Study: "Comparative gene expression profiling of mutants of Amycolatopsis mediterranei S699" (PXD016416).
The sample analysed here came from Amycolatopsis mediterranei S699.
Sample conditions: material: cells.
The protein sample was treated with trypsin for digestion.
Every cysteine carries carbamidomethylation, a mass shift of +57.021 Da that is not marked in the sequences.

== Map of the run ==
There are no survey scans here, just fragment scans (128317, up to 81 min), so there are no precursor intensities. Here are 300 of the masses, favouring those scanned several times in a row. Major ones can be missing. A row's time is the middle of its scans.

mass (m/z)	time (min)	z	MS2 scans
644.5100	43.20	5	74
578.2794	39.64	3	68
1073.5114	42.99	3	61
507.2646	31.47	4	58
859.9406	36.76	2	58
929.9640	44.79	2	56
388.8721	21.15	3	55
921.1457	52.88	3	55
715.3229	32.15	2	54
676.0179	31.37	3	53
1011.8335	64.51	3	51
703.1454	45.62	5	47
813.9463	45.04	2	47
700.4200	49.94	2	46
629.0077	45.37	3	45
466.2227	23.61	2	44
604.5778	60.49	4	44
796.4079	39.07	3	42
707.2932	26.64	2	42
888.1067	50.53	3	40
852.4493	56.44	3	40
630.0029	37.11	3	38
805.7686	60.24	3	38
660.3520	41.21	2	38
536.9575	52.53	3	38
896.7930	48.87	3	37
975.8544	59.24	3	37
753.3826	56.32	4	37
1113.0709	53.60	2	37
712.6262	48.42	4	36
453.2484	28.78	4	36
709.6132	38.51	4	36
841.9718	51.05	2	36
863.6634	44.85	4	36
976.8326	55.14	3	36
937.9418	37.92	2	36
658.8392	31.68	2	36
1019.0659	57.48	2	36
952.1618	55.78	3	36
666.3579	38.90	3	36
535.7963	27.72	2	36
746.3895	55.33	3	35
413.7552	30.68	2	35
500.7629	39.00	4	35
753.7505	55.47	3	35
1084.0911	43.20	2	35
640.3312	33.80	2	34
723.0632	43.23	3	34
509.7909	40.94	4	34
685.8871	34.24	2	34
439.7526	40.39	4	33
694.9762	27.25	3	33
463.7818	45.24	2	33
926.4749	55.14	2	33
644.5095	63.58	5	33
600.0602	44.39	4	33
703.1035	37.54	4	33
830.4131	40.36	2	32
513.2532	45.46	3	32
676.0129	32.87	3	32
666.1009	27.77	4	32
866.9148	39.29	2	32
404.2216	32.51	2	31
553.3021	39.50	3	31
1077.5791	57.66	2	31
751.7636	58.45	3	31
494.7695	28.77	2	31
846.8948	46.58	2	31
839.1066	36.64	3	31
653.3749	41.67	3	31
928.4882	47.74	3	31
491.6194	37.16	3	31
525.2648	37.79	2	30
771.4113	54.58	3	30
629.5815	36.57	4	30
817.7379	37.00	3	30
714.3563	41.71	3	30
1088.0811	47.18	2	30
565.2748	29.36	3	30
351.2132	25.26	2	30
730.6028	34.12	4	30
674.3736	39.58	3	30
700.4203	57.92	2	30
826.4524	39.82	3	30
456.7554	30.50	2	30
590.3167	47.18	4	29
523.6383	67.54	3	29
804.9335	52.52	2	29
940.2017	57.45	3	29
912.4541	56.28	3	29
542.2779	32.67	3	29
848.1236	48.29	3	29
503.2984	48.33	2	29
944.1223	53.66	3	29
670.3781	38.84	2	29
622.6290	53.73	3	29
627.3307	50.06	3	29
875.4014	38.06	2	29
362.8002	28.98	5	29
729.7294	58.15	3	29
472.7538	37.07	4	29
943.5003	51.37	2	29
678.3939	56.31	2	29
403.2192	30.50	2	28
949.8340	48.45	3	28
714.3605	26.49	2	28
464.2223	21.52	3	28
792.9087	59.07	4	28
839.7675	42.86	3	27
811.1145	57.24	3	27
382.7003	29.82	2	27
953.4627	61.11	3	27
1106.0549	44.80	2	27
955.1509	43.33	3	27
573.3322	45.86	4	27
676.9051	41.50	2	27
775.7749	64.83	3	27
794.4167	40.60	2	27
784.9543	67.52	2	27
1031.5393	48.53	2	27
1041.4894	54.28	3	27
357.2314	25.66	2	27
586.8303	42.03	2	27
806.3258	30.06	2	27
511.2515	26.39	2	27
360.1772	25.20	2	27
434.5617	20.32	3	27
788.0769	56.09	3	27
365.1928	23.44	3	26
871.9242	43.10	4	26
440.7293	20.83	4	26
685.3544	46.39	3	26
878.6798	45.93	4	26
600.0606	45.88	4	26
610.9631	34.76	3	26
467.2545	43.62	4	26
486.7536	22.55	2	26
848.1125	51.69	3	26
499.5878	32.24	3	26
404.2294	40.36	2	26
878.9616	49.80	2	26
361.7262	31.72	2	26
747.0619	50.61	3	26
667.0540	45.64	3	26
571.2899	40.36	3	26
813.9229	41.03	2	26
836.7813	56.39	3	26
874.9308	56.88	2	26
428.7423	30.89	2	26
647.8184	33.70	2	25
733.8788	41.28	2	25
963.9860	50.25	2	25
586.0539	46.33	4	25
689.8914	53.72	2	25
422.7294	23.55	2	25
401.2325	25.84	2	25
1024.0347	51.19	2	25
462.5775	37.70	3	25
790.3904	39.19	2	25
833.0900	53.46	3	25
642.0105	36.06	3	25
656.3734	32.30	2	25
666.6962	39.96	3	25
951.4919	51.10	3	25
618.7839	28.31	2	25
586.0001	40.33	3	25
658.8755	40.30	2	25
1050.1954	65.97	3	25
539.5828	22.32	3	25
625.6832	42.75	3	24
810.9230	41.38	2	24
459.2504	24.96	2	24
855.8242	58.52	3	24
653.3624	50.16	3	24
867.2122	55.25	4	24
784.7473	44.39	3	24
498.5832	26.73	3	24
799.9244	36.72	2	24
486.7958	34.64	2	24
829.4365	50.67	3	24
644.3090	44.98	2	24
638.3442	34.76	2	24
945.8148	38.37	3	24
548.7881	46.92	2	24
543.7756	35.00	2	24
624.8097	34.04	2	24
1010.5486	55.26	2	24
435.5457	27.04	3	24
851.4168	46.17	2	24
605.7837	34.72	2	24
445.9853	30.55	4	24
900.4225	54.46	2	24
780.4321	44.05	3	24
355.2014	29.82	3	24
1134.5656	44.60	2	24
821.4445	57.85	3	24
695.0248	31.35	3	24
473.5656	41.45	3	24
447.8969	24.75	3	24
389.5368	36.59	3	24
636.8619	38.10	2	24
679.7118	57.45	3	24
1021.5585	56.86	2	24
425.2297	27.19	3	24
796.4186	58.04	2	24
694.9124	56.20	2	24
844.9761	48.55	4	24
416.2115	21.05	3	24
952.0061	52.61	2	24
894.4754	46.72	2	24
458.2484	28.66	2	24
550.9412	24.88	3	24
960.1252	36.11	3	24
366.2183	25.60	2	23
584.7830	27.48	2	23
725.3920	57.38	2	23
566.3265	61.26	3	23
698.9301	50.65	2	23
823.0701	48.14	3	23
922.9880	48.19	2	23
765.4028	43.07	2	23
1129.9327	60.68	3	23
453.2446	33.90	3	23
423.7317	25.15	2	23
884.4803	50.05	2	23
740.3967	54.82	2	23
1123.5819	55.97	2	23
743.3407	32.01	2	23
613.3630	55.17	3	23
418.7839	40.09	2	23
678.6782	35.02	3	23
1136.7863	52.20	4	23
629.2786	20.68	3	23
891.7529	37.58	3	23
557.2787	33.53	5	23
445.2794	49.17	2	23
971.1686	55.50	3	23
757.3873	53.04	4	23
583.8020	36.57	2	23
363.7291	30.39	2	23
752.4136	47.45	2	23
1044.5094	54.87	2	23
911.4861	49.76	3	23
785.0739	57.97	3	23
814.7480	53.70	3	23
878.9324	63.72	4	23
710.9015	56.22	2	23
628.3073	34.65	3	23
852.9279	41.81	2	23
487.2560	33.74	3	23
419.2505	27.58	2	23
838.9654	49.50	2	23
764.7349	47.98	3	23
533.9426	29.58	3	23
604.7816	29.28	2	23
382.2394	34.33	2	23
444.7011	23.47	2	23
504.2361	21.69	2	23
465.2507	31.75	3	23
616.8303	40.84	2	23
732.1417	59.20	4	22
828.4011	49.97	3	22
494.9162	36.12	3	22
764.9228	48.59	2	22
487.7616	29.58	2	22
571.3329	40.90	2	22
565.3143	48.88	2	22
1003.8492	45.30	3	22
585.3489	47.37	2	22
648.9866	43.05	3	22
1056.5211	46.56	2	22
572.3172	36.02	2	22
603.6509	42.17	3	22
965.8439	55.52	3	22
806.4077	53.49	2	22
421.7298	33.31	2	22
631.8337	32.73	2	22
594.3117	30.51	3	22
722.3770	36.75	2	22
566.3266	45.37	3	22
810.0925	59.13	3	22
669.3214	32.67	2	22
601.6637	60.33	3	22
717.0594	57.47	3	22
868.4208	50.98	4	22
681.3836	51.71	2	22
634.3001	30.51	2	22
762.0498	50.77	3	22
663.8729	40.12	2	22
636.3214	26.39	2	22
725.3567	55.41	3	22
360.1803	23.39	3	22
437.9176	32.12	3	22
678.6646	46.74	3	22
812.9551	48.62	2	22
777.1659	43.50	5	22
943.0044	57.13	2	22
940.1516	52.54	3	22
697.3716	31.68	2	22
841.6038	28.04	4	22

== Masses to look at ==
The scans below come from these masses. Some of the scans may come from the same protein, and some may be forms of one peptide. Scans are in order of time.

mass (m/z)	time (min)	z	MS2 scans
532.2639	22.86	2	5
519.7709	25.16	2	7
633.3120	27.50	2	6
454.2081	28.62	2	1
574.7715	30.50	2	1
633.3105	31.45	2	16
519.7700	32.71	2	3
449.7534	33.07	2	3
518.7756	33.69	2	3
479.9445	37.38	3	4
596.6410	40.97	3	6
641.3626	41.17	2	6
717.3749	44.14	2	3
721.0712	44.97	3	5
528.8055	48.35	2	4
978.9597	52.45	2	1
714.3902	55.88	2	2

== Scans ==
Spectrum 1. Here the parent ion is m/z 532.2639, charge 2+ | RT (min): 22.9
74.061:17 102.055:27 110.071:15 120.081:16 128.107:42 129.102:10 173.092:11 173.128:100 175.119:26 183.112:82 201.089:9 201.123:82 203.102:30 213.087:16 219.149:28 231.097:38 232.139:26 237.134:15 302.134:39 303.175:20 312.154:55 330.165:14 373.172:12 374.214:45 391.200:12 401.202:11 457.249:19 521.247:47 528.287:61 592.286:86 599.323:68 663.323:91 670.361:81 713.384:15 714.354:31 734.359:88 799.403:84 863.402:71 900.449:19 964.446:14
Match: VTEAAAM(ox)AAGR (near certain, 99%)
From: Fructose-1,6-bisphosphatase (glpX, A0A9R0UD66)
Fragment ions: 74.061 = immonium T | 102.055 = immonium E | 173.128 = a2 | 175.119 = y1 | 183.112 = b2-H2O | 201.123 = b2 | 203.102 = TE-CO internal | 213.087 = TE-H2O internal | 231.097 = TE internal | 232.139 = y2 | 302.134 = TEA internal | 303.175 = y3 | 312.154 = b3-H2O | 330.165 = b3 | 373.172 = TEAA internal | 374.214 = y4 | 401.202 = b4 | 457.249 = y5-CH4SO | 521.247 = y5 | 528.287 = y6-CH4SO | 592.286 = y6 | 599.323 = y7-CH4SO | 663.323 = y7 | 670.361 = y8-CH4SO | 734.359 = y8 | 799.403 = y9-CH4SO | 863.402 = y9 | 900.449 = y10-CH4SO | 964.446 = y10

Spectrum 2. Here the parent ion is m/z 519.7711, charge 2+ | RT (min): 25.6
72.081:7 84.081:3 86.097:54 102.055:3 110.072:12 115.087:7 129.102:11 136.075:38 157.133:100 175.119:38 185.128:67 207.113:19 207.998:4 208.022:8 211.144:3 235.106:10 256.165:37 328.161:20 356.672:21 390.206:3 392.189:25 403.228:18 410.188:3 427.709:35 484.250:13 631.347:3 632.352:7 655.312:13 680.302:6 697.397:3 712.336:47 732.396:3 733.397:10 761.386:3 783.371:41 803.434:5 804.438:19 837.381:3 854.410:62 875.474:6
Match: ALAAGHDLDR (near certain, 99%)
From: Fructose-1,6-bisphosphatase (glpX, A0A9R0UD66)
Fragment ions: 86.097 = immonium L/I | 110.072 = immonium H | 157.133 = a2 | 175.119 = y1 | 185.128 = b2 | 256.165 = b3 | 328.161 = y5++ | 356.672 = y6++ | 392.189 = y7++ | 403.228 = y3 | 427.709 = y8++ | 484.250 = y9++ | 655.312 = y5 | 712.336 = y6 | 783.371 = y7 | 837.381 = y8-NH3 | 854.410 = y8
Probably co-isolated: YAATIQSQR (2+, m/z 519.27): 235.106 = b2 | 390.206 = y3 | 631.347 = y5 | 732.396 = y6 | 803.434 = y7

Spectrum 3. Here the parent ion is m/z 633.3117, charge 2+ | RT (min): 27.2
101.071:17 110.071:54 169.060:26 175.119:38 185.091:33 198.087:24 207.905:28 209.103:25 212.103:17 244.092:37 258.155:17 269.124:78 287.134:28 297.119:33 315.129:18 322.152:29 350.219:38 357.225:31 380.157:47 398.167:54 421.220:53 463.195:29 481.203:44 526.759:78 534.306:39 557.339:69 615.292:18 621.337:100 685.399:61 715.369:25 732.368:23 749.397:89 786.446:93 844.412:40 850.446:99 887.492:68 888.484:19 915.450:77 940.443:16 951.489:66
Match: EGGATTQSIVM(ox)R (near certain, 99%)
From: Fructose-1,6-bisphosphatase (glpX, A0A9R0UD66)
Fragment ions: 101.071 = immonium Q | 169.060 = b2-H2O | 175.119 = y1 | 244.092 = b3 | 258.155 = y2-CH4SO | 287.134 = a4 | 297.119 = b4-H2O | 315.129 = b4 | 322.152 = y2 | 357.225 = y3-CH4SO | 398.167 = b5-H2O | 421.220 = y3 | 534.306 = y4 | 557.339 = y5-CH4SO | 621.337 = y5 | 685.399 = y6-CH4SO | 732.368 = y6-NH3 | 749.397 = y6 | 786.446 = y7-CH4SO | 850.446 = y7 | 887.492 = y8-CH4SO | 951.489 = y8

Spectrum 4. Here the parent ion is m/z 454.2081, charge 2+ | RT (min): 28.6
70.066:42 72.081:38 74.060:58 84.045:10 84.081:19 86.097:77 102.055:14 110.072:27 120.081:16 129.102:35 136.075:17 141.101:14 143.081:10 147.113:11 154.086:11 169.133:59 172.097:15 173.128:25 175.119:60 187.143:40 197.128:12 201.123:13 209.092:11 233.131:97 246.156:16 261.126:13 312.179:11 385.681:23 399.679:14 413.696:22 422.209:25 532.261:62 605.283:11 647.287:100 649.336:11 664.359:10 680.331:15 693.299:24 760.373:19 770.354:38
Match: M(ox)IDGYHR (near certain, 99%)
From: Fructose-1,6-bisphosphatase (glpX, A0A9R0UD66)
Fragment ions: 86.097 = immonium L/I | 110.072 = immonium H | 136.075 = immonium Y | 175.119 = y1 | 197.128 = b2-CH4SO | 233.131 = a2 | 261.126 = b2 | 312.179 = y2 | 422.209 = prec-CH4SO++ | 532.261 = y4 | 647.287 = y5 | 760.373 = y6

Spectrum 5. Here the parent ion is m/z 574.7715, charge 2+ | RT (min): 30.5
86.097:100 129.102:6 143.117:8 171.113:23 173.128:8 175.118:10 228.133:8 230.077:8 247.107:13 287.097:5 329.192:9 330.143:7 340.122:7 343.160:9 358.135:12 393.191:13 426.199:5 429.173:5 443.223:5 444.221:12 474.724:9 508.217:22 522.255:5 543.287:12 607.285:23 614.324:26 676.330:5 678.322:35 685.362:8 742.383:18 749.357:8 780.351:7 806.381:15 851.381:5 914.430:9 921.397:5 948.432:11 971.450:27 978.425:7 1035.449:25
Match: IGGDGAAVDAM(ox)R (near certain, 99%)
From: Fructose-1,6-bisphosphatase (glpX, A0A9R0UD66)
Fragment ions: 86.097 = immonium L/I | 143.117 = a2 | 171.113 = b2 | 175.118 = y1 | 228.133 = b3 | 230.077 = GGD internal | 287.097 = GGDG internal | 329.192 = y3-CH4SO | 343.160 = b4 | 393.191 = y3 | 444.221 = y4-CH4SO | 508.217 = y4 | 543.287 = y5-CH4SO | 607.285 = y5 | 614.324 = y6-CH4SO | 678.322 = y6 | 685.362 = y7-CH4SO | 742.383 = y8-CH4SO | 749.357 = y7 | 806.381 = y8 | 914.430 = y10-CH4SO | 971.450 = y11-CH4SO | 978.425 = y10 | 1035.449 = y11

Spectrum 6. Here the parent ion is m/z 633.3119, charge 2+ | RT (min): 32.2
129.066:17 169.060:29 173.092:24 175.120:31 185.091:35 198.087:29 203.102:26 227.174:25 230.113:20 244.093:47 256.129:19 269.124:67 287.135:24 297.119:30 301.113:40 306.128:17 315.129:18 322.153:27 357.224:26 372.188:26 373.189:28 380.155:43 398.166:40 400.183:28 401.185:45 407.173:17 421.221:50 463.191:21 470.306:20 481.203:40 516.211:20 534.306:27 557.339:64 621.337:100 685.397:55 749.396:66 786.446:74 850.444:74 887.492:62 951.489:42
The same precursor as scan 3, but 5 min later. Shared peaks include scan 3's y1, y2, y3, y4, y5, y6, y7 and y8.
Match: EGGATTQSIVM(ox)R (near certain, 99%)
From: Fructose-1,6-bisphosphatase (glpX, A0A9R0UD66)
Fragment ions: 169.060 = b2-H2O | 175.120 = y1 | 230.113 = GAT internal | 244.093 = b3 | 287.135 = a4 | 297.119 = b4-H2O | 315.129 = b4 | 322.153 = y2 | 357.224 = y3-CH4SO | 398.166 = b5-H2O | 421.221 = y3 | 470.306 = y4-CH4SO | 534.306 = y4 | 557.339 = y5-CH4SO | 621.337 = y5 | 685.397 = y6-CH4SO | 749.396 = y6 | 786.446 = y7-CH4SO | 850.444 = y7 | 887.492 = y8-CH4SO | 951.489 = y8

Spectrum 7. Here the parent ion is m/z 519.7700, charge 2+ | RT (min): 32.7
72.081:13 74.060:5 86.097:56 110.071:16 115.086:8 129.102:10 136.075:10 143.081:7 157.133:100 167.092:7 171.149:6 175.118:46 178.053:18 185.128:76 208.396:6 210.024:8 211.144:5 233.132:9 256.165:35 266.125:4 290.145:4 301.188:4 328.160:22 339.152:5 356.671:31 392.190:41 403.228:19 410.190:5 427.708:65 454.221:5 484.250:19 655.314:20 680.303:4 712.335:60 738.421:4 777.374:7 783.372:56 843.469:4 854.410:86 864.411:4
Same precursor as scan 2, but 7 min later. Shared peaks include scan 2's y5++, y6, y6++, y7, y7++, y8, y8++ and y9++.
Match: ALAAGHDLDR (near certain, 99%)
From: Fructose-1,6-bisphosphatase (glpX, A0A9R0UD66)
Fragment ions: 86.097 = immonium L/I | 110.071 = immonium H | 115.086 = AA-CO internal | 143.081 = AA internal | 157.133 = a2 | 175.118 = y1 | 185.128 = b2 | 256.165 = b3 | 266.125 = AGH internal | 290.145 = y2 | 328.160 = y5++ | 356.671 = y6++ | 392.190 = y7++ | 403.228 = y3 | 427.708 = y8++ | 484.250 = y9++ | 655.314 = y5 | 712.335 = y6 | 783.372 = y7 | 854.410 = y8 | 864.411 = b9

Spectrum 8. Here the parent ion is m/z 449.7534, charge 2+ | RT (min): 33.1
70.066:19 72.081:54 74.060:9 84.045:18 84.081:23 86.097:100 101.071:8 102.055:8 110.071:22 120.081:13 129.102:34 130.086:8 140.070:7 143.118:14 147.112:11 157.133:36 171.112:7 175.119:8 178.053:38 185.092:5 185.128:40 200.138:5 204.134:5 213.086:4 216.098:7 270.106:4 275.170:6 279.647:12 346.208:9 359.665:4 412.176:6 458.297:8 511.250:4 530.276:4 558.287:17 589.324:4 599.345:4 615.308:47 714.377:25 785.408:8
Match: LAVGPDAAGK (near certain, 99%)
From: Fructose-1,6-bisphosphatase (glpX, A0A9R0UD66)
Fragment ions: 70.066 = immonium P | 72.081 = immonium V | 84.081 = immonium K-NH3 | 86.097 = immonium L/I | 129.102 = y1-H2O | 130.086 = y1-NH3 | 143.118 = AV-CO internal | 147.112 = y1 | 157.133 = a2 | 171.112 = AV internal | 185.092 = PD-CO internal | 185.128 = b2 | 204.134 = y2 | 213.086 = PD internal | 270.106 = GPD internal | 275.170 = y3 | 279.647 = y6++ | 346.208 = y4 | 558.287 = y6 | 615.308 = y7 | 714.377 = y8 | 785.408 = y9

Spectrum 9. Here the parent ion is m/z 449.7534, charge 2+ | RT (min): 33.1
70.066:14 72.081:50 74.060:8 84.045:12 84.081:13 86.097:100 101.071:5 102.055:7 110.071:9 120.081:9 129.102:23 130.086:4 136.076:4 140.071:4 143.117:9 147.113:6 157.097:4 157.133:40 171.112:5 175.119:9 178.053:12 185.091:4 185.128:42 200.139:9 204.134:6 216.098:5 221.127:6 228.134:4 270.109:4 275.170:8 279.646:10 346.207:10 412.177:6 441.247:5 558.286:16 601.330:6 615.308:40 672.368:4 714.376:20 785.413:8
Same precursor as scan 8 and at about the same time. The peaks in common include scan 8's y2, y3, y4, y6, y6++, y7, y8 and y9.
Match: LAVGPDAAGK (near certain, 99%)
From: Fructose-1,6-bisphosphatase (glpX, A0A9R0UD66)
Fragment ions: 70.066 = immonium P | 72.081 = immonium V | 84.081 = immonium K-NH3 | 86.097 = immonium L/I | 129.102 = y1-H2O | 130.086 = y1-NH3 | 143.117 = AV-CO internal | 147.113 = y1 | 157.097 = VG internal | 157.133 = a2 | 171.112 = AV internal | 185.128 = b2 | 204.134 = y2 | 228.134 = AVG internal | 270.109 = GPD internal | 275.170 = y3 | 279.646 = y6++ | 346.207 = y4 | 558.286 = y6 | 615.308 = y7 | 714.376 = y8 | 785.413 = y9

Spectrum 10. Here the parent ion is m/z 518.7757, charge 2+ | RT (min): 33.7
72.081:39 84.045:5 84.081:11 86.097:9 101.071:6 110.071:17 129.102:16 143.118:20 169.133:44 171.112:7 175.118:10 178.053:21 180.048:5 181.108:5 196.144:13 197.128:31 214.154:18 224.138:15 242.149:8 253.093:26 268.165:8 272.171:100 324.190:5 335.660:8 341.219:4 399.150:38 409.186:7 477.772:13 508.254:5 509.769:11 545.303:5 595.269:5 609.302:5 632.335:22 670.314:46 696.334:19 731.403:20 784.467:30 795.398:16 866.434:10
Match: QLVSTVSM(ox)R (near certain, 99%)
From: Fructose-1,6-bisphosphatase (glpX, A0A9R0UD66)
Fragment ions: 72.081 = immonium V | 84.045 = immonium Q-NH3 | 86.097 = immonium L/I | 101.071 = a1 | 175.118 = y1 | 214.154 = a2 | 224.138 = b2-H2O | 242.149 = b2 | 324.190 = b3-NH3 | 341.219 = b3 | 409.186 = y3 | 508.254 = y4 | 509.769 = prec-H2O++ | 545.303 = y5-CH4SO | 609.302 = y5 | 632.335 = y6-CH4SO | 696.334 = y6 | 731.403 = y7-CH4SO | 795.398 = y7

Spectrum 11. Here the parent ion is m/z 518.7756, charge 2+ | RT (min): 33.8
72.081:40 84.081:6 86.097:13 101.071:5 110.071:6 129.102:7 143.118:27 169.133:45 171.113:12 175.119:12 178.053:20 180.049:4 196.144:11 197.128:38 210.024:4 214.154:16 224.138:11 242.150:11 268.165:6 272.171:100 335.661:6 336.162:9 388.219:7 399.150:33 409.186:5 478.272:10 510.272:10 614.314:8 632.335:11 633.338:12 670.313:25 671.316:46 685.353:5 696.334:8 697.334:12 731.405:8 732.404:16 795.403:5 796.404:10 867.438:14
Same precursor as scan 10 and at about the same time. Shared peaks include that scan's b2, y1, y3, y6 and y7.
Match: QLVSTVSM(ox)R (likely, 80%) or AVPVPEGDPR (long shot, 10%)
More than one sequence is compatible with the scan.
From: Fructose-1,6-bisphosphatase (glpX, A0A9R0UD66), if the peptide is right
Fragment ions (best match): 72.081 = immonium V | 86.097 = immonium L/I | 101.071 = a1 | 175.119 = y1 | 214.154 = a2 | 224.138 = b2-H2O | 242.150 = b2 | 409.186 = y3 | 632.335 = y6-CH4SO | 696.334 = y6 | 731.405 = y7-CH4SO | 795.403 = y7

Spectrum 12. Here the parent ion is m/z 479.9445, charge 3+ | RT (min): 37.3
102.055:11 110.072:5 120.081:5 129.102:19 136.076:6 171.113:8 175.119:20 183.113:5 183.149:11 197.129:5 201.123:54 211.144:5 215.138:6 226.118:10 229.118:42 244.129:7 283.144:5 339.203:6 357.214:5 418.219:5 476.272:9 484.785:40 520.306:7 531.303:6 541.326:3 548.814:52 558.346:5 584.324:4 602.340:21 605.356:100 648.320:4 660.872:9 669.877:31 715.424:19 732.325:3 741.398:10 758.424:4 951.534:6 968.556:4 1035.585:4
Match: VELGAPIAENIRR (near certain, 99%)
From: Fructose-1,6-bisphosphatase (glpX, A0A9R0UD66)
Fragment ions: 102.055 = immonium E | 171.113 = LG internal | 175.119 = y1 | 183.149 = PI-CO internal | 201.123 = a2 | 211.144 = PI internal | 226.118 = GAP internal | 229.118 = b2 | 339.203 = LGAP internal | 476.272 = y8-NH3++ | 484.785 = y8++ | 520.306 = y9++ | 548.814 = y10++ | 558.346 = y4 | 605.356 = y11++ | 660.872 = y12-H2O++ | 669.877 = y12++ | 741.398 = y6-NH3 | 758.424 = y6 | 951.534 = y8-NH3 | 968.556 = y8
Probably co-isolated: DKLALWGR (2+, m/z 479.78): 244.129 = b2 | 357.214 = b3 | 418.219 = y3 | 531.303 = y4 | 602.340 = y5 | 715.424 = y6

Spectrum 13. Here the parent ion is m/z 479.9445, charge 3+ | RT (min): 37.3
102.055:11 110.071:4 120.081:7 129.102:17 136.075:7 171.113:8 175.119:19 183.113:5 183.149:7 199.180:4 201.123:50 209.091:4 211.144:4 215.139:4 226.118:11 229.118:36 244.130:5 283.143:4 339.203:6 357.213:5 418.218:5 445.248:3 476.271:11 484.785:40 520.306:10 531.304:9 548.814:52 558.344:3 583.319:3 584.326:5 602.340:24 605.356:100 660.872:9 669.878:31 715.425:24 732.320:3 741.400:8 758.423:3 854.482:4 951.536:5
Same precursor as scan 12 and at about the same time. The peaks in common include scan 12's y1, y4, y6, y8++, y9++, y10++, y11++ and y12++.
Match: VELGAPIAENIRR (near certain, 99%)
From: Fructose-1,6-bisphosphatase (glpX, A0A9R0UD66)
Fragment ions: 102.055 = immonium E | 171.113 = LG internal | 175.119 = y1 | 183.149 = PI-CO internal | 201.123 = a2 | 211.144 = PI internal | 226.118 = GAP internal | 229.118 = b2 | 339.203 = LGAP internal | 476.271 = y8-NH3++ | 484.785 = y8++ | 520.306 = y9++ | 548.814 = y10++ | 558.344 = y4 | 605.356 = y11++ | 660.872 = y12-H2O++ | 669.878 = y12++ | 741.400 = y6-NH3 | 758.423 = y6 | 854.482 = y7-NH3 | 951.536 = y8-NH3
Probably co-isolated: DKLALWGR (2+, m/z 479.78): 244.130 = b2 | 357.213 = b3 | 418.218 = y3 | 531.304 = y4 | 602.340 = y5 | 715.425 = y6

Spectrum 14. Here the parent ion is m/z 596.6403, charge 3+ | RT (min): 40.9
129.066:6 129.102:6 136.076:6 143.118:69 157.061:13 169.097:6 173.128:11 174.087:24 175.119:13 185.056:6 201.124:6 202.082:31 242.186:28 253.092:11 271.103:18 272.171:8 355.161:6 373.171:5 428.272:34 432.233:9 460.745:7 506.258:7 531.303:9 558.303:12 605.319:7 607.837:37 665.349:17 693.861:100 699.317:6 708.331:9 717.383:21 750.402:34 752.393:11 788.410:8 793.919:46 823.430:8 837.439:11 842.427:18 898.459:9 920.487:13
Match: NSSIGDVTVCVLDRPR (near certain, 99%)
From: Fructose-1,6-bisphosphatase (glpX, A0A9R0UD66)
Fragment ions: 173.128 = SI-CO internal | 174.087 = a2 | 175.119 = y1 | 185.056 = b2-NH3 | 201.124 = SI internal | 202.082 = b2 | 271.103 = b3-H2O | 272.171 = y2 | 373.171 = SIGD internal | 428.272 = y3 | 558.303 = y9++ | 607.837 = y10++ | 665.349 = y11++ | 693.861 = y12++ | 750.402 = y13++ | 793.919 = y14++ | 837.439 = y15++ | 898.459 = y7-NH3

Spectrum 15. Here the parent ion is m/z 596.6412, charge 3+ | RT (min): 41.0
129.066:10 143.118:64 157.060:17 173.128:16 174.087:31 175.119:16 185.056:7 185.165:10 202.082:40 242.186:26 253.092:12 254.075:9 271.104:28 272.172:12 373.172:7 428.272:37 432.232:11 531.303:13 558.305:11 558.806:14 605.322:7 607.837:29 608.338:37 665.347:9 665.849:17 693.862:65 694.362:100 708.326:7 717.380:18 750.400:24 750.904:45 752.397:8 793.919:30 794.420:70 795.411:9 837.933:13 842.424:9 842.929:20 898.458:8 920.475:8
Same precursor as scan 14 and at about the same time. The peaks in common include that scan's y2, y3, y9++, y10++, y11++, y12++, y13++ and y14++.
Match: NSSIGDVTVCVLDRPR (near certain, 99%)
From: Fructose-1,6-bisphosphatase (glpX, A0A9R0UD66)
Fragment ions: 174.087 = a2 | 175.119 = y1 | 185.056 = b2-NH3 | 202.082 = b2 | 271.104 = b3-H2O | 272.172 = y2 | 373.172 = SIGD internal | 428.272 = y3 | 558.305 = y9++ | 558.806 = y9++ isotope | 607.837 = y10++ | 608.338 = y10++ isotope | 665.347 = y11++ | 693.862 = y12++ | 694.362 = y12++ isotope | 750.400 = y13++ | 793.919 = y14++ | 898.458 = y7-NH3

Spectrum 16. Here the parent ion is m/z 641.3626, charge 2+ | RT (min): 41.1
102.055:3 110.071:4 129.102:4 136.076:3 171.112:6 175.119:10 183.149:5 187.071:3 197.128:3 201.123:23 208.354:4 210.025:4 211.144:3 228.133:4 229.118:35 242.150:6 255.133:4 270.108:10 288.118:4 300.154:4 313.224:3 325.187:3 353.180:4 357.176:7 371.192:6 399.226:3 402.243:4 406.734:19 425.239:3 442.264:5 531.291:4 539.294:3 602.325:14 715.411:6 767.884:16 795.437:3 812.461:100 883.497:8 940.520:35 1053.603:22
Relative to scan 12, this peptide measures about 156.10 Da lighter. Shared peaks include that scan's b2 and y1. Moved by the same mass, divided by the ion's charge: that scan's y4 to 402.243 (y3 here), y6 to 602.325 (y5 here), y8 to 812.461 (y7 here), y8++ to 406.734 (y7++ here).
Match: VELGAPIAENIR (near certain, 99%)
From: Fructose-1,6-bisphosphatase (glpX, A0A9R0UD66)
Fragment ions: 102.055 = immonium E | 171.112 = LG internal | 175.119 = y1 | 183.149 = PI-CO internal | 201.123 = a2 | 211.144 = PI internal | 228.133 = NI internal | 229.118 = b2 | 242.150 = LGA internal | 300.154 = ELG internal | 357.176 = ENI internal | 371.192 = ELGA internal | 399.226 = b4 | 402.243 = y3 | 406.734 = y7++ | 531.291 = y4 | 602.325 = y5 | 715.411 = y6 | 795.437 = y7-NH3 | 812.461 = y7 | 883.497 = y8 | 940.520 = y9 | 1053.603 = y10

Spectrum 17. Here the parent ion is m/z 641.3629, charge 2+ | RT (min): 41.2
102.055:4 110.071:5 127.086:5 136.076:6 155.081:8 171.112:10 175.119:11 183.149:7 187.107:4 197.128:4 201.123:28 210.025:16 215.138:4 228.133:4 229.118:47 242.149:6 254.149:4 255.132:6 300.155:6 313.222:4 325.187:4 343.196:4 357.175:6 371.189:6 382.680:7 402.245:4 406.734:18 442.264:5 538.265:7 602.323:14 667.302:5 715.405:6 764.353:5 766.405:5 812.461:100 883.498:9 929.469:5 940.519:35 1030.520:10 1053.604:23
The same precursor as scan 16 and at about the same time. The peaks in common include scan 16's y3, y5, y6, y7, y7++, y8, y9 and y10.
Match: VELGAPIAENIR (near certain, 99%)
From: Fructose-1,6-bisphosphatase (glpX, A0A9R0UD66)
Fragment ions: 102.055 = immonium E | 171.112 = LG internal | 175.119 = y1 | 201.123 = a2 | 228.133 = NI internal | 229.118 = b2 | 242.149 = LGA internal | 300.155 = ELG internal | 357.175 = ENI internal | 371.189 = ELGA internal | 402.245 = y3 | 406.734 = y7++ | 602.323 = y5 | 715.405 = y6 | 812.461 = y7 | 883.498 = y8 | 940.519 = y9 | 1053.604 = y10
Probably co-isolated: GPVTYTDLYVR (2+, m/z 642.34): 155.081 = b2 | 254.149 = b3 | 766.405 = y6 | 929.469 = y7 | 1030.520 = y8

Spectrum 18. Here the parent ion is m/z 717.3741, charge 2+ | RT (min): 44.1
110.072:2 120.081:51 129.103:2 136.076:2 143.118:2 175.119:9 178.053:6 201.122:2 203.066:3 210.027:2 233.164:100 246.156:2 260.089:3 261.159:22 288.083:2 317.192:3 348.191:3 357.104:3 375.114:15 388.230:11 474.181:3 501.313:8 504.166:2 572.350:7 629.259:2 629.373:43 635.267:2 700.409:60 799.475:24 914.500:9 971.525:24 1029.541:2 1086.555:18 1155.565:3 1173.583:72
Match: FISDGDVAGAIAAAR (near certain, 99%)
From: Fructose-1,6-bisphosphatase (glpX, A0A9R0UD66)
Fragment ions: 120.081 = immonium F | 175.119 = y1 | 201.122 = IS internal | 203.066 = SD internal | 233.164 = a2 | 246.156 = y2 | 260.089 = SDG internal | 261.159 = b2 | 288.083 = DGD internal | 317.192 = y3 | 348.191 = b3 | 375.114 = SDGD internal | 388.230 = y4 | 501.313 = y5 | 572.350 = y6 | 629.373 = y7 | 635.267 = b6 | 700.409 = y8 | 799.475 = y9 | 914.500 = y10 | 971.525 = y11 | 1086.555 = y12 | 1155.565 = y13-H2O | 1173.583 = y13

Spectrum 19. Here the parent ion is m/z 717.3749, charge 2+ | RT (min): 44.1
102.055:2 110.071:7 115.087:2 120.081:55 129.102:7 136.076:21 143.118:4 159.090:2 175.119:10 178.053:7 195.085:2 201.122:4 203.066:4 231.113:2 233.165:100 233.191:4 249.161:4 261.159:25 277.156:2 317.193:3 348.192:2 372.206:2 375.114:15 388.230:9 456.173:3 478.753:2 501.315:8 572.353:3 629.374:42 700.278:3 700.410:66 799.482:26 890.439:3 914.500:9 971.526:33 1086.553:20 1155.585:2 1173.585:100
Same precursor as scan 18 and at about the same time. The peaks in common include that scan's y6, y7, y8, y9, y10, y11, y12 and y13.
Match: FISDGDVAGAIAAAR (near certain, 99%)
From: Fructose-1,6-bisphosphatase (glpX, A0A9R0UD66)
Fragment ions: 120.081 = immonium F | 175.119 = y1 | 201.122 = IS internal | 203.066 = SD internal | 233.165 = a2 | 261.159 = b2 | 317.193 = y3 | 348.192 = b3 | 375.114 = SDGD internal | 388.230 = y4 | 501.315 = y5 | 572.353 = y6 | 629.374 = y7 | 700.410 = y8 | 799.482 = y9 | 914.500 = y10 | 971.526 = y11 | 1086.553 = y12 | 1155.585 = y13-H2O | 1173.585 = y13

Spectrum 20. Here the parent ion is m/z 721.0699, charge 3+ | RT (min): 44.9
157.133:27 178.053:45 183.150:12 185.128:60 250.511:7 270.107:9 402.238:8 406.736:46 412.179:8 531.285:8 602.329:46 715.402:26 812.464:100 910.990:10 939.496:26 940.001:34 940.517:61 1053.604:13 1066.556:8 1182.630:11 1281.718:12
Against scan 17, this peptide measures about 879.48 Da heavier. Recurring here: that scan's y5, y6, y7, y7++, y9 and y10. Moved by the same mass: scan 17's y3 to 1281.718 (y12 here).
Match: LAVGPDAAGKVELGAPIAENIR (near certain, 99%)
From: Fructose-1,6-bisphosphatase (glpX, A0A9R0UD66)
Fragment ions: 157.133 = a2 | 185.128 = b2 | 270.107 = GPD internal | 406.736 = y7++ | 412.179 = PDAAG internal | 531.285 = y4 | 602.329 = y5 | 715.402 = y6 | 812.464 = y7 | 910.990 = y18++ | 939.496 = y19++ | 940.001 = y19++ isotope | 940.517 = y9 | 1053.604 = y10 | 1182.630 = y11 | 1281.718 = y12

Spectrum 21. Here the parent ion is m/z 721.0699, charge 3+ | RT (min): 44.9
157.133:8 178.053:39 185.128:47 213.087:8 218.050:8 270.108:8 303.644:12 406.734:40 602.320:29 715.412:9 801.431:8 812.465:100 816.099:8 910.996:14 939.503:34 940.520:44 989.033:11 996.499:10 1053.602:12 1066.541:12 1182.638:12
Same precursor as scan 20 and at about the same time. Shared peaks include that scan's y6, y7, y7++, y9, y10, y11, y18++ and y19++.
Match: LAVGPDAAGKVELGAPIAENIR (very likely, 90%)
From: Fructose-1,6-bisphosphatase (glpX, A0A9R0UD66)
Fragment ions: 157.133 = a2 | 185.128 = b2 | 213.087 = PD internal | 270.108 = GPD internal | 406.734 = y7++ | 602.320 = y5 | 715.412 = y6 | 812.465 = y7 | 910.996 = y18++ | 939.503 = y19++ | 940.520 = y9 | 989.033 = y20++ | 1053.602 = y10 | 1182.638 = y11

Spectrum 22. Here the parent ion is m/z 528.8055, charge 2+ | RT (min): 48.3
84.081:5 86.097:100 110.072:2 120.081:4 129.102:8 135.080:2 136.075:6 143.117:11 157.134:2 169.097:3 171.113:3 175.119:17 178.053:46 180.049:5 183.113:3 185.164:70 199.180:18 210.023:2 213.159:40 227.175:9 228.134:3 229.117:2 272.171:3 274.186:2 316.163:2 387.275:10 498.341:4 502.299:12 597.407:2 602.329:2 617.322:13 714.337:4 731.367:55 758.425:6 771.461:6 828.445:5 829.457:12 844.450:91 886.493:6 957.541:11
Match: VLLNDDLVR (near certain, 99%)
From: Fructose-1,6-bisphosphatase (glpX, A0A9R0UD66)
Fragment ions: 86.097 = immonium L/I | 175.119 = y1 | 185.164 = a2 | 199.180 = LL-CO internal | 213.159 = b2 | 227.175 = LL internal | 228.134 = LN internal | 229.117 = DL internal | 274.186 = y2 | 387.275 = y3 | 502.299 = y4 | 617.322 = y5 | 714.337 = y6-NH3 | 731.367 = y6 | 844.450 = y7 | 957.541 = y8

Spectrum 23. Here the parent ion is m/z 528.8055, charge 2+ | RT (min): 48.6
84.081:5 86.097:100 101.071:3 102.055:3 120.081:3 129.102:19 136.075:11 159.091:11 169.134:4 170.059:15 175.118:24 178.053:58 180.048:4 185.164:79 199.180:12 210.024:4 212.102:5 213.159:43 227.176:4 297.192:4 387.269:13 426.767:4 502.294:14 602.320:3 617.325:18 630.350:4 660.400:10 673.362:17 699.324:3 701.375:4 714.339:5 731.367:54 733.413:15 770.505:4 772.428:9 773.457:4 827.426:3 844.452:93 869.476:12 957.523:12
Same precursor as scan 22 and at about the same time. Shared peaks include that scan's b2, y1, y3, y4, y5, y6, y7 and y8.
Match: VLLNDDLVR (near certain, 99%)
From: Fructose-1,6-bisphosphatase (glpX, A0A9R0UD66)
Fragment ions: 86.097 = immonium L/I | 175.118 = y1 | 185.164 = a2 | 199.180 = LL-CO internal | 213.159 = b2 | 227.176 = LL internal | 387.269 = y3 | 502.294 = y4 | 617.325 = y5 | 714.339 = y6-NH3 | 731.367 = y6 | 827.426 = y7-NH3 | 844.452 = y7 | 957.523 = y8

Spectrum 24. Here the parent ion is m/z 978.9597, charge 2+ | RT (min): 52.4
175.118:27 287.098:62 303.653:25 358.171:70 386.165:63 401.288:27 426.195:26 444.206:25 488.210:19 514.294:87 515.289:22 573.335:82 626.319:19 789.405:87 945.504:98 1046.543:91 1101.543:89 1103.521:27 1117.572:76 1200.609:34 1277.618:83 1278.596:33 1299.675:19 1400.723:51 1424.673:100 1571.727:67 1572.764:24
Match: GDNVFFCATGVTDGDLLR (near certain, 99%)
From: Fructose-1,6-bisphosphatase (glpX, A0A9R0UD66)
Fragment ions: 175.118 = y1 | 287.098 = b3 | 358.171 = a4 | 386.165 = b4 | 401.288 = y3 | 573.335 = y5 | 789.405 = y7 | 945.504 = y9 | 1046.543 = y10 | 1117.572 = y11 | 1277.618 = y12 | 1424.673 = y13 | 1571.727 = y14
Probably co-isolated: AGDTVITVVGNLTSDPELR (2+, m/z 979.02): 444.206 = b5 | 514.294 = y4 | 1101.543 = y10 | 1200.609 = y11 | 1299.675 = y12 | 1400.723 = y13

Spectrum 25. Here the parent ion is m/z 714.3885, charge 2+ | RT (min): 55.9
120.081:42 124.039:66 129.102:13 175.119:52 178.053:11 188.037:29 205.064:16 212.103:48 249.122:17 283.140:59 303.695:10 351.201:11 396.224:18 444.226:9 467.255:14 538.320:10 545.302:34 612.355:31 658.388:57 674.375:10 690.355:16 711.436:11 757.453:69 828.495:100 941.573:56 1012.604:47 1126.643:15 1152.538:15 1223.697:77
Match: GM(ox)PNALAVLAVAER (near certain, 99%)
From: Fructose-1,6-bisphosphatase (glpX, A0A9R0UD66)
Fragment ions: 175.119 = y1 | 205.064 = b2 | 212.103 = PN internal | 283.140 = PNA internal | 396.224 = PNAL internal | 467.255 = PNALA internal | 545.302 = y5 | 612.355 = y12++ | 658.388 = y6 | 757.453 = y7 | 828.495 = y8 | 941.573 = y9 | 1012.604 = y10 | 1126.643 = y11 | 1223.697 = y12

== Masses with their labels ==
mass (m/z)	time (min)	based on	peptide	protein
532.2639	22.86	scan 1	VTEAAAM(ox)AAGR	glpX
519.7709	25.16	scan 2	ALAAGHDLDR	glpX
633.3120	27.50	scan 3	EGGATTQSIVM(ox)R	glpX
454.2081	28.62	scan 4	M(ox)IDGYHR	glpX
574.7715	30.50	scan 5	IGGDGAAVDAM(ox)R	glpX
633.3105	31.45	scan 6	EGGATTQSIVM(ox)R	glpX
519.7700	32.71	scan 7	ALAAGHDLDR	glpX
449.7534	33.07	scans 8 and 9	LAVGPDAAGK	glpX
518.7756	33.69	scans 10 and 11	QLVSTVSM(ox)R	glpX
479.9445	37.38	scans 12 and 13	VELGAPIAENIRR	glpX
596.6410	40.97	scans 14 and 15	NSSIGDVTVCVLDRPR	glpX
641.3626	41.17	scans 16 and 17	VELGAPIAENIR	glpX
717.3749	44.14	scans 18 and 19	FISDGDVAGAIAAAR	glpX
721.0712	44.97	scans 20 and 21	LAVGPDAAGKVELGAPIAENIR	glpX
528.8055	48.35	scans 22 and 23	VLLNDDLVR	glpX
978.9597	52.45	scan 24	GDNVFFCATGVTDGDLLR	glpX
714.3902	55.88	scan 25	GM(ox)PNALAVLAVAER	glpX

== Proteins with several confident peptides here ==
- Scans 1, 2, 3, 4, 5, 6, 7, 8, 9, 10, 12, 13, 14, 15, 16, 17, 18, 19, 20, 21, 22, 23, 24 and 25: 15 peptides of Fructose-1,6-bisphosphatase (glpX, A0A9R0UD66). These scans cover residues 6-16, 24-44, 90-103, 118-140, 146-161, 178-192, 238-274, 280-291 and 299-305 of its 333 residues. Scan 11 may belong here too.